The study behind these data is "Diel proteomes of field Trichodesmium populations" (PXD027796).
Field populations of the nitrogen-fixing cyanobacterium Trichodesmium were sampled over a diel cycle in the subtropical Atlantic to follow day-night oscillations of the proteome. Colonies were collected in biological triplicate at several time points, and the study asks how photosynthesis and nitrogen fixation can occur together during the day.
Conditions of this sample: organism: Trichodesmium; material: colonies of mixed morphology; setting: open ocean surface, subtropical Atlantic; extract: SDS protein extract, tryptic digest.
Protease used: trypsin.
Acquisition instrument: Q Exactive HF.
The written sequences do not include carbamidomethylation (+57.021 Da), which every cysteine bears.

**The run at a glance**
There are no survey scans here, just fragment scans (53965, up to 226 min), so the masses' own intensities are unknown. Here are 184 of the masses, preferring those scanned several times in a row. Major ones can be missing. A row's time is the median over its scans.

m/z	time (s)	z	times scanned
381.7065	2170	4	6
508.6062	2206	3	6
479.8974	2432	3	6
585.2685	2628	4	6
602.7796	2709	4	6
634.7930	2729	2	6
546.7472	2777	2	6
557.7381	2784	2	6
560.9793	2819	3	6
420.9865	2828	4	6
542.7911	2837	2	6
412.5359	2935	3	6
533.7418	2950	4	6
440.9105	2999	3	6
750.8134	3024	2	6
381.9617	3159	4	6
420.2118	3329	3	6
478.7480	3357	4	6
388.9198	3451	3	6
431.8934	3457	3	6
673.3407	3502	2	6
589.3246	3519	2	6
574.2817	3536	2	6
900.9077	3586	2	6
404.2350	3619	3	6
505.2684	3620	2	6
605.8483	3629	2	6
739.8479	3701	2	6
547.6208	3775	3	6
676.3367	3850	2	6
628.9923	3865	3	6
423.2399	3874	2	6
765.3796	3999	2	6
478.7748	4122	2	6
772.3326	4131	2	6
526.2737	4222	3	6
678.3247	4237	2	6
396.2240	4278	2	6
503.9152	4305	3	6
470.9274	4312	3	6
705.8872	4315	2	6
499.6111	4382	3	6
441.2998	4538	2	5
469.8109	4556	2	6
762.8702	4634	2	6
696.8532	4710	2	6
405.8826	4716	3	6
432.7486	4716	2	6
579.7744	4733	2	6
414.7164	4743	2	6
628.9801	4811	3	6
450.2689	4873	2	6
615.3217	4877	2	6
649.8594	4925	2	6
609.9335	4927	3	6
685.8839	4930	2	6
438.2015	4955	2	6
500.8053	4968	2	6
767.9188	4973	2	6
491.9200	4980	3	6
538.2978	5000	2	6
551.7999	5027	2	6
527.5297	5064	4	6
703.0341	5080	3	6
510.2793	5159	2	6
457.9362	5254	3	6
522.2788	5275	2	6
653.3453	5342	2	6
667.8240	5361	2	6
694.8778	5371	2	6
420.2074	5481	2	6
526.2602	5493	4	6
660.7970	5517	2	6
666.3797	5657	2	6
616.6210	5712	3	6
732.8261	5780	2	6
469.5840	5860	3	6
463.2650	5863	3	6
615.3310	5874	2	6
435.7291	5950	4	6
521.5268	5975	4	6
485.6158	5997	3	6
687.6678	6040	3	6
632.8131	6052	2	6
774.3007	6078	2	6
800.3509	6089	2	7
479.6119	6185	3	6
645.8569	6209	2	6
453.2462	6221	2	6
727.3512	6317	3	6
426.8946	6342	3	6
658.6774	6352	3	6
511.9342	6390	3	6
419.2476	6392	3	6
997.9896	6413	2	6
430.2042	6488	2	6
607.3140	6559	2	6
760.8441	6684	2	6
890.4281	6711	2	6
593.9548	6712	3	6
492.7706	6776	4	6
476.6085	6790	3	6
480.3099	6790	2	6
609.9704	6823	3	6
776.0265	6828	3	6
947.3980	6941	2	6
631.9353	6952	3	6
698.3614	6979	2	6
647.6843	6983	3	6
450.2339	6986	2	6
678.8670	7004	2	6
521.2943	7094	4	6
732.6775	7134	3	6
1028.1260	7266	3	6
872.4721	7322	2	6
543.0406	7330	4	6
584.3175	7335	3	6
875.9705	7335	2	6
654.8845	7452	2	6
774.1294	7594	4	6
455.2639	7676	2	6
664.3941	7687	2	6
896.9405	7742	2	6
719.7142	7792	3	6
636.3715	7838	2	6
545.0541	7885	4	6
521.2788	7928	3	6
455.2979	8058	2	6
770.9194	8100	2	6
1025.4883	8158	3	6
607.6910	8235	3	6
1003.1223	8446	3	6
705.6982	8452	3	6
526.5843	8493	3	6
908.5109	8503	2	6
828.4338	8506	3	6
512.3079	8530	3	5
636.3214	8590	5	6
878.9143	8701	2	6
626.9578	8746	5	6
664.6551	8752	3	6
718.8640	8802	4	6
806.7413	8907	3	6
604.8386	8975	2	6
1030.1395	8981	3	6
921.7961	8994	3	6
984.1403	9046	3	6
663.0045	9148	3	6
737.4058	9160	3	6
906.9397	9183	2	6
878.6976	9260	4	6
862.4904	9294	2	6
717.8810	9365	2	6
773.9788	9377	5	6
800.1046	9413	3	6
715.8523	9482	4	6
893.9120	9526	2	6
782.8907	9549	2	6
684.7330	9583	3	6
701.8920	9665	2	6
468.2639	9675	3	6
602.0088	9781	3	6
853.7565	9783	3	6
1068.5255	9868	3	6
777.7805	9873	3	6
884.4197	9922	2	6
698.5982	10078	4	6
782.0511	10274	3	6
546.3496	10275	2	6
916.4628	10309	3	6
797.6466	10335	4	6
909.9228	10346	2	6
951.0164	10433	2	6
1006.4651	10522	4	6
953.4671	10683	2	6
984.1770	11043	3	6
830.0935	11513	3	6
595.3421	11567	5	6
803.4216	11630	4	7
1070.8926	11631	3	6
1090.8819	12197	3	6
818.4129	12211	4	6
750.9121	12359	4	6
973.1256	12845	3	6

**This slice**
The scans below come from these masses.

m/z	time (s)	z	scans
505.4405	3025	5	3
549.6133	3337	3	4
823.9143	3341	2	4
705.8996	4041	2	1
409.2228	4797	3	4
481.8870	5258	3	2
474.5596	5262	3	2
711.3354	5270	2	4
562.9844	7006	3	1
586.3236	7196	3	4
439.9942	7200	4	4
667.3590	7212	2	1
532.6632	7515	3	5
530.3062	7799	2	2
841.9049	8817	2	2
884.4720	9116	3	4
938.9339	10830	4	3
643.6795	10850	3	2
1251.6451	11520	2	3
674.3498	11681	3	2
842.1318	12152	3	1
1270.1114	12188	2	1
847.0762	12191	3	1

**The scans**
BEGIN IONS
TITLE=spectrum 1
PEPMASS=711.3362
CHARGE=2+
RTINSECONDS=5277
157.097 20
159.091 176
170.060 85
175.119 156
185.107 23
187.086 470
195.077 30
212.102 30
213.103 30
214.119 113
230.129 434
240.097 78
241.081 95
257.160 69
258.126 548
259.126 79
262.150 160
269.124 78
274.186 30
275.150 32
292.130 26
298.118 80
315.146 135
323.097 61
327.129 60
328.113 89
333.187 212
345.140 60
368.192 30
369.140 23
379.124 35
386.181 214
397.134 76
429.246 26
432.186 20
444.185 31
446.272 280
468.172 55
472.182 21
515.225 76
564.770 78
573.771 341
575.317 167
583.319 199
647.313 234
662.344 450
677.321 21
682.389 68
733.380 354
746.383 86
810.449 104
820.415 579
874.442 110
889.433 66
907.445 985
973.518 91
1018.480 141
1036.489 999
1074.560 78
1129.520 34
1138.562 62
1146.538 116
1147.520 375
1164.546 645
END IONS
Fragment matches:
175.12 → y1+
262.15 → y2+
333.19 → y3+
446.27 → y4+
575.32 → y5+
662.34 → y6+
733.38 → y7+
820.42 → y8+
907.45 → y9+
1036.49 → y10+
1164.55 → y11+
258.13 → b2+
386.18 → b3+
515.23 → b4+
429.25 → y4-NH3+
889.43 → y9-H2O+
1018.48 → y10-H2O+
1146.54 → y11-H2O+
1147.52 → y11-NH3+
573.77 → y11-H2O++
230.13 → a2+
315.15 → int(WQ)
327.13 → int(QES-H2O)
345.14 → int(QES)
444.19 → int(WQE)
159.09 → imm W
Candidate sequences:
* AWQESSASELASR (very high)

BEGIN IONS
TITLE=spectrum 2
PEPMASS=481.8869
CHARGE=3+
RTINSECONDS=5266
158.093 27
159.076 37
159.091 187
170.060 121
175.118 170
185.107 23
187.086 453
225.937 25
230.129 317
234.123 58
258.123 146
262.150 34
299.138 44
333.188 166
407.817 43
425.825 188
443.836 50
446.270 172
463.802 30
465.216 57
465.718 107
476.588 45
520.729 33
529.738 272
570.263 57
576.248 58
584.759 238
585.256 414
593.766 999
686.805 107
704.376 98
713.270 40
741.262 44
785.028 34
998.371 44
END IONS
Compared with scan 1, the neutral mass is about 21.98 Da heavier. Recurring here: that scan's b2+, y1+, y2+, y3+ and y4+.
Fragment matches:
175.12 → y1+
262.15 → y2+
333.19 → y3+
446.27 → y4+
465.22 → y9++
529.74 → y10++
593.77 → y11++
686.81 → y12++
258.12 → b2+
998.37 → b9+
158.09 → y1-NH3+
520.73 → y10-H2O++
584.76 → y11-H2O++
585.26 → y11-NH3++
230.13 → a2+
159.08 → int(SA)
159.09 → imm W
Candidate sequences:
* AWQESSASELASR with a sodium ion in place of a proton (+21.982 Da) (unlocalised) (high)

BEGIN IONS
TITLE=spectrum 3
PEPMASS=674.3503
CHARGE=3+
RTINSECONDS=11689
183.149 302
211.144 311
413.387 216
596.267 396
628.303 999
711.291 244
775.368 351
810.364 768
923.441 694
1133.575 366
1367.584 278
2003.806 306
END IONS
Fragment matches:
596.27 → y4+
711.29 → y5+
810.36 → y6+
923.44 → y7+
1133.58 → y9+
628.30 → b6+
775.37 → b7+
183.15 → int(LP-CO)
211.14 → int(LP)
Candidate sequences:
* GREGIDFLPLLVDYEER (high)

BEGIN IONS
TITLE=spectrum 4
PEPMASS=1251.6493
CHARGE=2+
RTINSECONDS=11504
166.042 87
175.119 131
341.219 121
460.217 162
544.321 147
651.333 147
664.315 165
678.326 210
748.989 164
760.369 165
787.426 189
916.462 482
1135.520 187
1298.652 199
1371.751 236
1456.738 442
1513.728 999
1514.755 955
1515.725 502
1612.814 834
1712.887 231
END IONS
Fragment matches: nothing assigned
Candidate sequences: no reliable match

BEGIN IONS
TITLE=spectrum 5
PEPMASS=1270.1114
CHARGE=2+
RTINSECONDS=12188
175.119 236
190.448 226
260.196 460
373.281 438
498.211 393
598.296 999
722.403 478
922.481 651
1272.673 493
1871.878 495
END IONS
Fragment matches:
260.20 → y2+
373.28 → y3+
722.40 → y6+
922.48 → y8+
498.21 → b4+
Candidate sequences:
* M(ox)VHNGIEYGDMQLIAEAYDLLK (high)
* M(ox)VHNGIEYGDMQLIAEAYDILK (very low)

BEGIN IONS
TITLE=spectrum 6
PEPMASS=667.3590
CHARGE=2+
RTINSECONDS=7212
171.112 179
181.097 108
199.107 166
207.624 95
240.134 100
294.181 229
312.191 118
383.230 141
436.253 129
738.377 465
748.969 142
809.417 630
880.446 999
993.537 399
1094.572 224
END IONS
Fragment matches:
738.38 → y6+
809.42 → y7+
880.45 → y8+
993.54 → y9+
1094.57 → y10+
240.13 → b3+
436.25 → b5-H2O+
171.11 → int(PT-CO)
181.10 → int(PT-H2O)
199.11 → int(PT)
294.18 → int(PTL-H2O)
312.19 → int(PTL)
383.23 → int(APTL)
Candidate sequences:
* AAPTLAAAYEISR (high)

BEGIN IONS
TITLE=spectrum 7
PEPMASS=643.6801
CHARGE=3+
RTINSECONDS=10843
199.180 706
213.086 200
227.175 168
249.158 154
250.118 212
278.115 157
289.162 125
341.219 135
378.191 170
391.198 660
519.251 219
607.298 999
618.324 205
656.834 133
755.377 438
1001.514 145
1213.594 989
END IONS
Fragment matches:
289.16 → y3+
519.25 → y5+
618.32 → y6+
755.38 → y7+
378.19 → y7++
1001.51 → y9+
1213.59 → y11+
607.30 → y11++
656.83 → y12++
227.18 → b2+
341.22 → b3+
199.18 → a2+
213.09 → int(PD)
250.12 → int(NY-CO)
278.12 → int(NY)
391.20 → int(LNY)
Candidate sequences:
* LLNYIVPDFVHVTEGGR (very high)

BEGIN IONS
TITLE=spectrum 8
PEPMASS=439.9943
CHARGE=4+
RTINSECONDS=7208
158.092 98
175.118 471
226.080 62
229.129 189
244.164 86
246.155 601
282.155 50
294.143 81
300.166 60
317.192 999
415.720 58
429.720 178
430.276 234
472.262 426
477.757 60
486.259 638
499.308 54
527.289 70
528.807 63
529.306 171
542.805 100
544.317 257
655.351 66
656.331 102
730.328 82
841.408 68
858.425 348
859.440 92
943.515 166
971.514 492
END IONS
Fragment matches:
175.12 → y1+
246.16 → y2+
317.19 → y3+
430.28 → y4+
544.32 → y5+
472.26 → y12+++
858.43 → b7+
429.72 → b7++
971.51 → b8+
486.26 → b8++
542.81 → b9++
158.09 → y1-NH3+
229.13 → y2-NH3+
300.17 → y3-NH3+
527.29 → y5-NH3+
655.35 → y6-H2O+
656.33 → y6-NH3+
841.41 → b7-NH3+
943.52 → a8+
Candidate sequences:
* KVDRETELIENLAAR (very high)

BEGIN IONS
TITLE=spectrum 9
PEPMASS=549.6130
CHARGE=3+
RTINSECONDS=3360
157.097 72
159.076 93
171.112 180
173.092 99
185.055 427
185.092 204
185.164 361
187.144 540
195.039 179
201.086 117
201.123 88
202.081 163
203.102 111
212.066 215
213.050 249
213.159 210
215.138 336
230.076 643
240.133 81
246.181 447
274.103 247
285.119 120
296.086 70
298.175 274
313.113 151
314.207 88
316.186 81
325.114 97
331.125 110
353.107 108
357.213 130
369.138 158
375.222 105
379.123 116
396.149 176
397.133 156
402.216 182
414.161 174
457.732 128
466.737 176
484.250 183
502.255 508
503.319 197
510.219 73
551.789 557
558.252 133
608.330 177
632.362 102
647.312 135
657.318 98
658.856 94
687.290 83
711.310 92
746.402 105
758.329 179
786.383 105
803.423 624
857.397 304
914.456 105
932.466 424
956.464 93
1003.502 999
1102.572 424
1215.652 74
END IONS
Fragment matches:
246.18 → y2+
375.22 → y3+
503.32 → y4+
632.36 → y5+
746.40 → y6+
803.42 → y7+
402.22 → y7++
932.47 → y8+
466.74 → y8++
1003.50 → y9+
502.26 → y9++
1102.57 → y10+
551.79 → y10++
1215.65 → y11+
608.33 → y11++
658.86 → y12++
230.08 → b2+
331.13 → b3+
357.21 → y3-H2O+
914.46 → y8-H2O+
457.73 → y8-H2O++
212.07 → b2-H2O+
213.05 → b2-NH3+
313.11 → b3-H2O+
414.16 → b4-H2O+
202.08 → a2+
171.11 → int(VA)
173.09 → int(AE-CO)
185.09 → int(TT-H2O)
185.16 → int(IV-CO)
187.14 → int(TI-CO)
201.09 → int(AE)
203.10 → int(TT)
213.16 → int(IV)
215.14 → int(TI)
298.18 → int(TTI-H2O)
314.21 → int(TIV)
316.19 → int(TTI)
Candidate sequences:
* DNTTIVAEGNEKEVK (very high)

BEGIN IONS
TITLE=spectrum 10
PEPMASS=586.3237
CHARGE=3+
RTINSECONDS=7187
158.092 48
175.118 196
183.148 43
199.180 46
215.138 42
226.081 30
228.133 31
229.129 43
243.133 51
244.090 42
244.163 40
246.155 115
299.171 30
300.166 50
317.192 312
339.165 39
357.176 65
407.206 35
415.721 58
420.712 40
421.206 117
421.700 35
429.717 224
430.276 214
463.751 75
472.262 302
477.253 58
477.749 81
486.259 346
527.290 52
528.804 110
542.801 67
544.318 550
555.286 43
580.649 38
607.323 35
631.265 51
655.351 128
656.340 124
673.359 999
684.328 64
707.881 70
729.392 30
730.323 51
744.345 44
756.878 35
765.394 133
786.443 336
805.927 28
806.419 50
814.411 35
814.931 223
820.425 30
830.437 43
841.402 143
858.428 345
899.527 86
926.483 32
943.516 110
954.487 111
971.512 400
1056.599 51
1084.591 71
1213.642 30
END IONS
Same neutral mass as scan 8, at another charge and at about the same time. Shared peaks include scan 8's b8+, b8++, b9++, y1+, y2+, y3+, y4+ and y5+.
Fragment matches:
175.12 → y1+
246.16 → y2+
317.19 → y3+
430.28 → y4+
544.32 → y5+
673.36 → y6+
786.44 → y7+
899.53 → y8+
707.88 → y12++
765.39 → y13++
814.93 → y14++
729.39 → b6+
858.43 → b7+
429.72 → b7++
971.51 → b8+
486.26 → b8++
1084.59 → b9+
542.80 → b9++
1213.64 → b10+
607.32 → b10++
158.09 → y1-NH3+
229.13 → y2-NH3+
300.17 → y3-NH3+
527.29 → y5-NH3+
655.35 → y6-H2O+
756.88 → y13-NH3++
805.93 → y14-H2O++
806.42 → y14-NH3++
841.40 → b7-NH3+
420.71 → b7-H2O++
421.21 → b7-NH3++
954.49 → b8-NH3+
477.25 → b8-H2O++
477.75 → b8-NH3++
830.44 → a7+
943.52 → a8+
1056.60 → a9+
580.65 → parent-NH3+++
215.14 → int(EL-CO)
226.08 → int(EN-H2O)
228.13 → int(NL)
243.13 → int(EL)
244.09 → int(EN)
299.17 → int(NLA)
339.17 → int(IEN-H2O)
357.18 → int(IEN)
Candidate sequences:
* KVDRETELIENLAAR (very high)

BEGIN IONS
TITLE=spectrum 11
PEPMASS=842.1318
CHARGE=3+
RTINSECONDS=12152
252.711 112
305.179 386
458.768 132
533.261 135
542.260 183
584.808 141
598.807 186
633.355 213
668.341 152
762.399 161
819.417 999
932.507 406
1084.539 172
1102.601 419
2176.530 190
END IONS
Fragment matches:
305.18 → y3+
633.36 → y7+
762.40 → y8+
819.42 → y9+
932.51 → y10+
1102.60 → y12+
668.34 → b6+
542.26 → b10++
598.81 → b11++
533.26 → b10-H2O++
Candidate sequences:
* LGHNFVGTEQILLGLIGEGTGIASK (high)

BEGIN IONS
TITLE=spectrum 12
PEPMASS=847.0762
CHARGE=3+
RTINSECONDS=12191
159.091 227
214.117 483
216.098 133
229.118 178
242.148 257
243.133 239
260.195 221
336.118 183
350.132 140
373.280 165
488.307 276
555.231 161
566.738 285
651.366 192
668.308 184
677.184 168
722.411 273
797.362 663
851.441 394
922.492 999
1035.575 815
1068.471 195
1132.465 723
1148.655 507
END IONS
Same neutral mass as scan 5, at another charge and at about the same time. Shared peaks include scan 5's y2+, y3+, y6+ and y8+.
Fragment matches:
260.20 → y2+
373.28 → y3+
488.31 → y4+
651.37 → y5+
722.41 → y6+
851.44 → y7+
922.49 → y8+
1035.58 → y9+
1148.66 → y10+
555.23 → b5+
668.31 → b6+
797.36 → b7+
1132.47 → b10+
566.74 → b10++
1068.47 → b10-CH4SO+
229.12 → int(DL)
242.15 → int(QL)
243.13 → int(IE)
336.12 → int(YGD)
350.13 → int(EYG)
Candidate sequences:
* M(ox)VHNGIEYGDMQLIAEAYDLLK (high)
* M(ox)VHNGIEYGDMQLIAEAYDILK (very low)

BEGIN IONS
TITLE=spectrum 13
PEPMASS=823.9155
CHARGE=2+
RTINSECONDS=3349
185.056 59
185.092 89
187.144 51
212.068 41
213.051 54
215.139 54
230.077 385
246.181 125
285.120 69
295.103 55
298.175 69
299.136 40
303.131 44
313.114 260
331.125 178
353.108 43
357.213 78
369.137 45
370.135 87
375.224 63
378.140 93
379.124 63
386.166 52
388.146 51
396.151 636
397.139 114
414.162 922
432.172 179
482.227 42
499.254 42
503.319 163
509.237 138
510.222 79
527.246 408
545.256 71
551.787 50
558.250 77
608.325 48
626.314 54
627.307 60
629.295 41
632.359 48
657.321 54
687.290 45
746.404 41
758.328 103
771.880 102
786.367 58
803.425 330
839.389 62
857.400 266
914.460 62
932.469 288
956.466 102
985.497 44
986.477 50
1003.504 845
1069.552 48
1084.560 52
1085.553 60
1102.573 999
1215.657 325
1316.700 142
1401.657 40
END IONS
Same neutral mass as scan 9, at another charge and at about the same time. The peaks in common include that scan's y5+, y6+, y7+, y8+, y9+, y10+, y10++ and y11+.
Fragment matches:
246.18 → y2+
375.22 → y3+
503.32 → y4+
632.36 → y5+
746.40 → y6+
803.43 → y7+
932.47 → y8+
1003.50 → y9+
1102.57 → y10+
551.79 → y10++
1215.66 → y11+
1316.70 → y12+
230.08 → b2+
331.13 → b3+
432.17 → b4+
545.26 → b5+
1401.66 → b13+
357.21 → y3-H2O+
914.46 → y8-H2O+
985.50 → y9-H2O+
986.48 → y9-NH3+
1084.56 → y10-H2O+
1085.55 → y10-NH3+
212.07 → b2-H2O+
213.05 → b2-NH3+
313.11 → b3-H2O+
414.16 → b4-H2O+
527.25 → b5-H2O+
626.31 → b6-H2O+
303.13 → a3+
187.14 → int(TI-CO)
215.14 → int(TI)
Candidate sequences:
* DNTTIVAEGNEKEVK (very high)

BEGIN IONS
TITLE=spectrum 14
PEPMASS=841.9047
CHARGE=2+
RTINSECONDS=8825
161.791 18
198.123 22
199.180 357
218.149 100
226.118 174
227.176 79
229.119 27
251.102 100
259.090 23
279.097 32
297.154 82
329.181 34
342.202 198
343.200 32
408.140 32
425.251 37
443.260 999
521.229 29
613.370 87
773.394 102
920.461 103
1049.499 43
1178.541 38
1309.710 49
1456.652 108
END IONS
Fragment matches:
218.15 → y2+
443.26 → y4+
613.37 → y6+
773.39 → y7+
920.46 → y8+
1049.50 → y9+
1178.54 → y10+
1456.65 → y12+
227.18 → b2+
342.20 → b3+
329.18 → y3-NH3+
425.25 → y4-H2O+
199.18 → a2+
198.12 → int(PQ-CO)
226.12 → int(PQ)
229.12 → int(ID)
251.10 → int(DY-CO)
259.09 → int(EQ(deam))
279.10 → int(DY)
297.15 → int(PQA)
408.14 → int(DYE)
Candidate sequences:
* LIDYEQ(deam)FCGIPQAK (very high)

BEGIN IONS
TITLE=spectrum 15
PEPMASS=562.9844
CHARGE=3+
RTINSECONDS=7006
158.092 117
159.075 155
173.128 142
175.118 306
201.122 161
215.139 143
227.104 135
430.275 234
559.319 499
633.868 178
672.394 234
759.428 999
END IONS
Fragment matches: nothing assigned
Candidate sequences: no confident match

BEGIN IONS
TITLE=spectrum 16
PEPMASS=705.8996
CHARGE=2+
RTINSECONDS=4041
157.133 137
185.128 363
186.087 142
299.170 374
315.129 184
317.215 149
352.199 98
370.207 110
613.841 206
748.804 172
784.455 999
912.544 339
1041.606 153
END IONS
Fragment matches:
317.22 → y3+
784.46 → y7+
912.54 → y8+
1041.61 → y9+
613.84 → y11++
185.13 → b2+
299.17 → b3+
370.21 → b4+
352.20 → b4-H2O+
157.13 → a2+
186.09 → int(AN)
315.13 → int(NAE)
Candidate sequences:
* LANAEKPLQEGIK (very high)

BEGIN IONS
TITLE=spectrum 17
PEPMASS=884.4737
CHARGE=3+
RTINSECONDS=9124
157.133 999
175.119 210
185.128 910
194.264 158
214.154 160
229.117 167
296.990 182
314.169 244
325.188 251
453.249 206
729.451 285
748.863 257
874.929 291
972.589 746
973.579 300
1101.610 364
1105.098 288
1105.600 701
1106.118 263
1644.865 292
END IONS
Fragment matches: nothing assigned
Candidate sequences: no reliable match

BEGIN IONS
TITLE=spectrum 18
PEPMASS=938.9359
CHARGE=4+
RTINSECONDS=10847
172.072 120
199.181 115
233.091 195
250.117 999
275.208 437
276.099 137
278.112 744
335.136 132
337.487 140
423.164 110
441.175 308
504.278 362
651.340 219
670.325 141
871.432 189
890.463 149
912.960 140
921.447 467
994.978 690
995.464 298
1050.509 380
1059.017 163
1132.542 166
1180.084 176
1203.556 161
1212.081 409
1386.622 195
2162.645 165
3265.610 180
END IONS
Fragment matches:
275.21 → y2+
504.28 → y5+
651.34 → y6+
921.45 → y16++
994.98 → y17++
1059.02 → y18++
1132.54 → y19++
278.11 → b2+
441.18 → b3+
1050.51 → y18-NH3++
423.16 → b3-H2O+
250.12 → a2+
172.07 → int(NG)
276.10 → int(M(ox)Q)
335.14 → int(YNG)
Candidate sequences:
* NYYNGVTGVDTFGTM(ox)QFTSDFQERDIVFGGDKK (high)

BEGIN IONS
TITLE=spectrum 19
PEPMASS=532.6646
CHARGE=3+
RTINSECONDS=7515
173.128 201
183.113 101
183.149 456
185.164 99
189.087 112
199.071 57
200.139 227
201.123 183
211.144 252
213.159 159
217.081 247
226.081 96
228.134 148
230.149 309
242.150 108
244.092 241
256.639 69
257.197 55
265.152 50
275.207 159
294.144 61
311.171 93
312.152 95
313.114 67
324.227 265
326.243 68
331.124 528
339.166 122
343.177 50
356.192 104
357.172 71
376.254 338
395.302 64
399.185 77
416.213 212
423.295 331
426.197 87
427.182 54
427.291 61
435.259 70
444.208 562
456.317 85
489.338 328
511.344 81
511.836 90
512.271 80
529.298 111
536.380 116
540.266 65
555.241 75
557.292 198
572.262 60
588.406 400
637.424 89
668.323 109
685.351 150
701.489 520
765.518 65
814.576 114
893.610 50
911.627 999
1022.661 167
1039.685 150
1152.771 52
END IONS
Fragment matches: nothing assigned
Candidate sequences: no confident match

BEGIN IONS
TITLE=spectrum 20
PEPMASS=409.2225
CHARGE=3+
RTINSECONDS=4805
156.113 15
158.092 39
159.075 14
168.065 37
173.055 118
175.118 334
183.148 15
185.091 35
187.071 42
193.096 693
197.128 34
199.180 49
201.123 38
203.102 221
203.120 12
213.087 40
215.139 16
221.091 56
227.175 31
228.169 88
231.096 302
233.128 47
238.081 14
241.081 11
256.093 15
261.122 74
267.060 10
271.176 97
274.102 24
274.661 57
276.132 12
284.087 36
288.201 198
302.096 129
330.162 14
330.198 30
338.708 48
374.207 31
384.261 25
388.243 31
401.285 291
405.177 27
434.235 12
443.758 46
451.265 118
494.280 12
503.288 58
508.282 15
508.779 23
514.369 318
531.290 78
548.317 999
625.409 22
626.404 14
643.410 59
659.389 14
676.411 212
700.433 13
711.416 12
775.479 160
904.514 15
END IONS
Fragment matches:
175.12 → y1+
288.20 → y2+
451.27 → y3+
548.32 → y4+
274.66 → y4++
676.41 → y5+
338.71 → y5++
775.48 → y6+
388.24 → y6++
904.51 → y7+
503.29 → y8++
221.09 → b2+
158.09 → y1-NH3+
271.18 → y2-NH3+
434.24 → y3-NH3+
531.29 → y4-NH3+
659.39 → y5-NH3+
330.20 → y5-NH3++
443.76 → y7-H2O++
494.28 → y8-H2O++
193.10 → a2+
203.10 → int(TE-CO)
213.09 → int(TE-H2O)
228.17 → int(VK)
231.10 → int(TE)
233.13 → int(PY-CO)
261.12 → int(PY)
330.16 → int(TEV)
374.21 → int(PYL)
Candidate sequences:
* GYTEVKPYLR (very high)

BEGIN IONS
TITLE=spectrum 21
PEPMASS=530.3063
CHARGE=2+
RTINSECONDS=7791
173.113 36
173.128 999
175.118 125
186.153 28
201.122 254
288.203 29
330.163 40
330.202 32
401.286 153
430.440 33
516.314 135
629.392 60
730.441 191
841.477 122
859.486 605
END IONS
Fragment matches:
175.12 → y1+
288.20 → y2+
401.29 → y3+
516.31 → y4+
629.39 → y5+
730.44 → y6+
859.49 → y7+
201.12 → b2+
330.16 → b3+
841.48 → y7-H2O+
173.13 → a2+
Candidate sequences:
* TVETIDLLR (very high)

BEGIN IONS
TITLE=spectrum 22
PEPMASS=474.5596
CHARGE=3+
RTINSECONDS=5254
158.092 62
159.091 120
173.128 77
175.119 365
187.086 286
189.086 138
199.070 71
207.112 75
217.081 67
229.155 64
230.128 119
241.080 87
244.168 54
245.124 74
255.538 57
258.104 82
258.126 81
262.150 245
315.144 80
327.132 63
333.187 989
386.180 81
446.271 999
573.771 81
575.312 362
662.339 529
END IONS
Same neutral mass as scan 1, in a different charge state and at about the same time. Recurring here: that scan's b2+, b3+, y1+, y2+, y3+, y4+, y5+ and y6+.
Fragment matches:
175.12 → y1+
262.15 → y2+
333.19 → y3+
446.27 → y4+
575.31 → y5+
662.34 → y6+
258.13 → b2+
386.18 → b3+
158.09 → y1-NH3+
245.12 → y2-NH3+
573.77 → y11-H2O++
230.13 → a2+
189.09 → int(ES-CO)
199.07 → int(ES-H2O)
217.08 → int(ES)
315.14 → int(WQ)
159.09 → imm W
Candidate sequences:
* AWQESSASELASR (very high)

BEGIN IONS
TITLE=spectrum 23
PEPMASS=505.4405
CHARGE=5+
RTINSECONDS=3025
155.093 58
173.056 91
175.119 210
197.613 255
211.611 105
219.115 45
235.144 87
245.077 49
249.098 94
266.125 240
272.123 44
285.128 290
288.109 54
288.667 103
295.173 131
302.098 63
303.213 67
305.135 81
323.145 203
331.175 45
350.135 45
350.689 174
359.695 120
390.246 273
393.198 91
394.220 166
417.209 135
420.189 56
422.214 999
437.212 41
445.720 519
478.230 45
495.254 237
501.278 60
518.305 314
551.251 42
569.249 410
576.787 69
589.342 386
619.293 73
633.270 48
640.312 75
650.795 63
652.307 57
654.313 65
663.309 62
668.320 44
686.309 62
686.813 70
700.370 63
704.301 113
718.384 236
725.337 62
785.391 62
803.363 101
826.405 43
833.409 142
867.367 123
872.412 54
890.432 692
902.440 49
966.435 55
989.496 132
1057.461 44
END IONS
Fragment matches:
175.12 → y1+
303.21 → y2+
390.25 → y3+
518.31 → y4+
589.34 → y5+
295.17 → y5++
718.38 → y6+
359.70 → y6++
833.41 → y7+
417.21 → y7++
890.43 → y8+
445.72 → y8++
989.50 → y9+
495.25 → y9++
576.79 → y10++
826.41 → y15++
619.29 → y17+++
652.31 → y18+++
266.13 → b2+
323.15 → b3+
422.21 → b4+
211.61 → b4++
569.25 → b5+
285.13 → b5++
668.32 → b6+
725.34 → b7+
1057.46 → b10+
650.80 → b12++
686.31 → b13++
501.28 → y4-NH3+
700.37 → y6-H2O+
350.69 → y6-H2O++
249.10 → b2-NH3+
305.14 → b3-H2O+
394.22 → a4+
173.06 → int(GD)
245.08 → int(DE)
272.12 → int(VGD)
302.10 → int(GDE)
350.14 → int(DAY)
478.23 → int(KDAY)
686.81 → b13++ iso1
Candidate sequences:
* HQGVM(ox)VGM(ox)GQKDAYVGDEAQSKR (very high)

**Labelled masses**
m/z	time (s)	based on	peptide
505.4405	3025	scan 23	HQGVM(ox)VGM(ox)GQKDAYVGDEAQSKR
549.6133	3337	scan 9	DNTTIVAEGNEKEVK
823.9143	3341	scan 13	DNTTIVAEGNEKEVK
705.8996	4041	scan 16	LANAEKPLQEGIK
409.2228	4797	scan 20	GYTEVKPYLR
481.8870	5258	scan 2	AWQESSASELASR with a sodium ion in place of a proton (+21.982 Da) (unlocalised)
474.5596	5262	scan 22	AWQESSASELASR
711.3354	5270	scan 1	AWQESSASELASR
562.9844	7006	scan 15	no label
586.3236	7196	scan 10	KVDRETELIENLAAR
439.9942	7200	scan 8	KVDRETELIENLAAR
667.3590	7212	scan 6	AAPTLAAAYEISR
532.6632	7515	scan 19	no label
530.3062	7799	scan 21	TVETIDLLR
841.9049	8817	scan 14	LIDYEQ(deam)FCGIPQAK
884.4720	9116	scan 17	no label
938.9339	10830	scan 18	NYYNGVTGVDTFGTM(ox)QFTSDFQERDIVFGGDKK
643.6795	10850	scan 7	LLNYIVPDFVHVTEGGR
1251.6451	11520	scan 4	no label
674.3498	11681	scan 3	GREGIDFLPLLVDYEER
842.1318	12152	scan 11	LGHNFVGTEQILLGLIGEGTGIASK
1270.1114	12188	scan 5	M(ox)VHNGIEYGDMQLIAEAYDLLK
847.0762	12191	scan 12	M(ox)VHNGIEYGDMQLIAEAYDLLK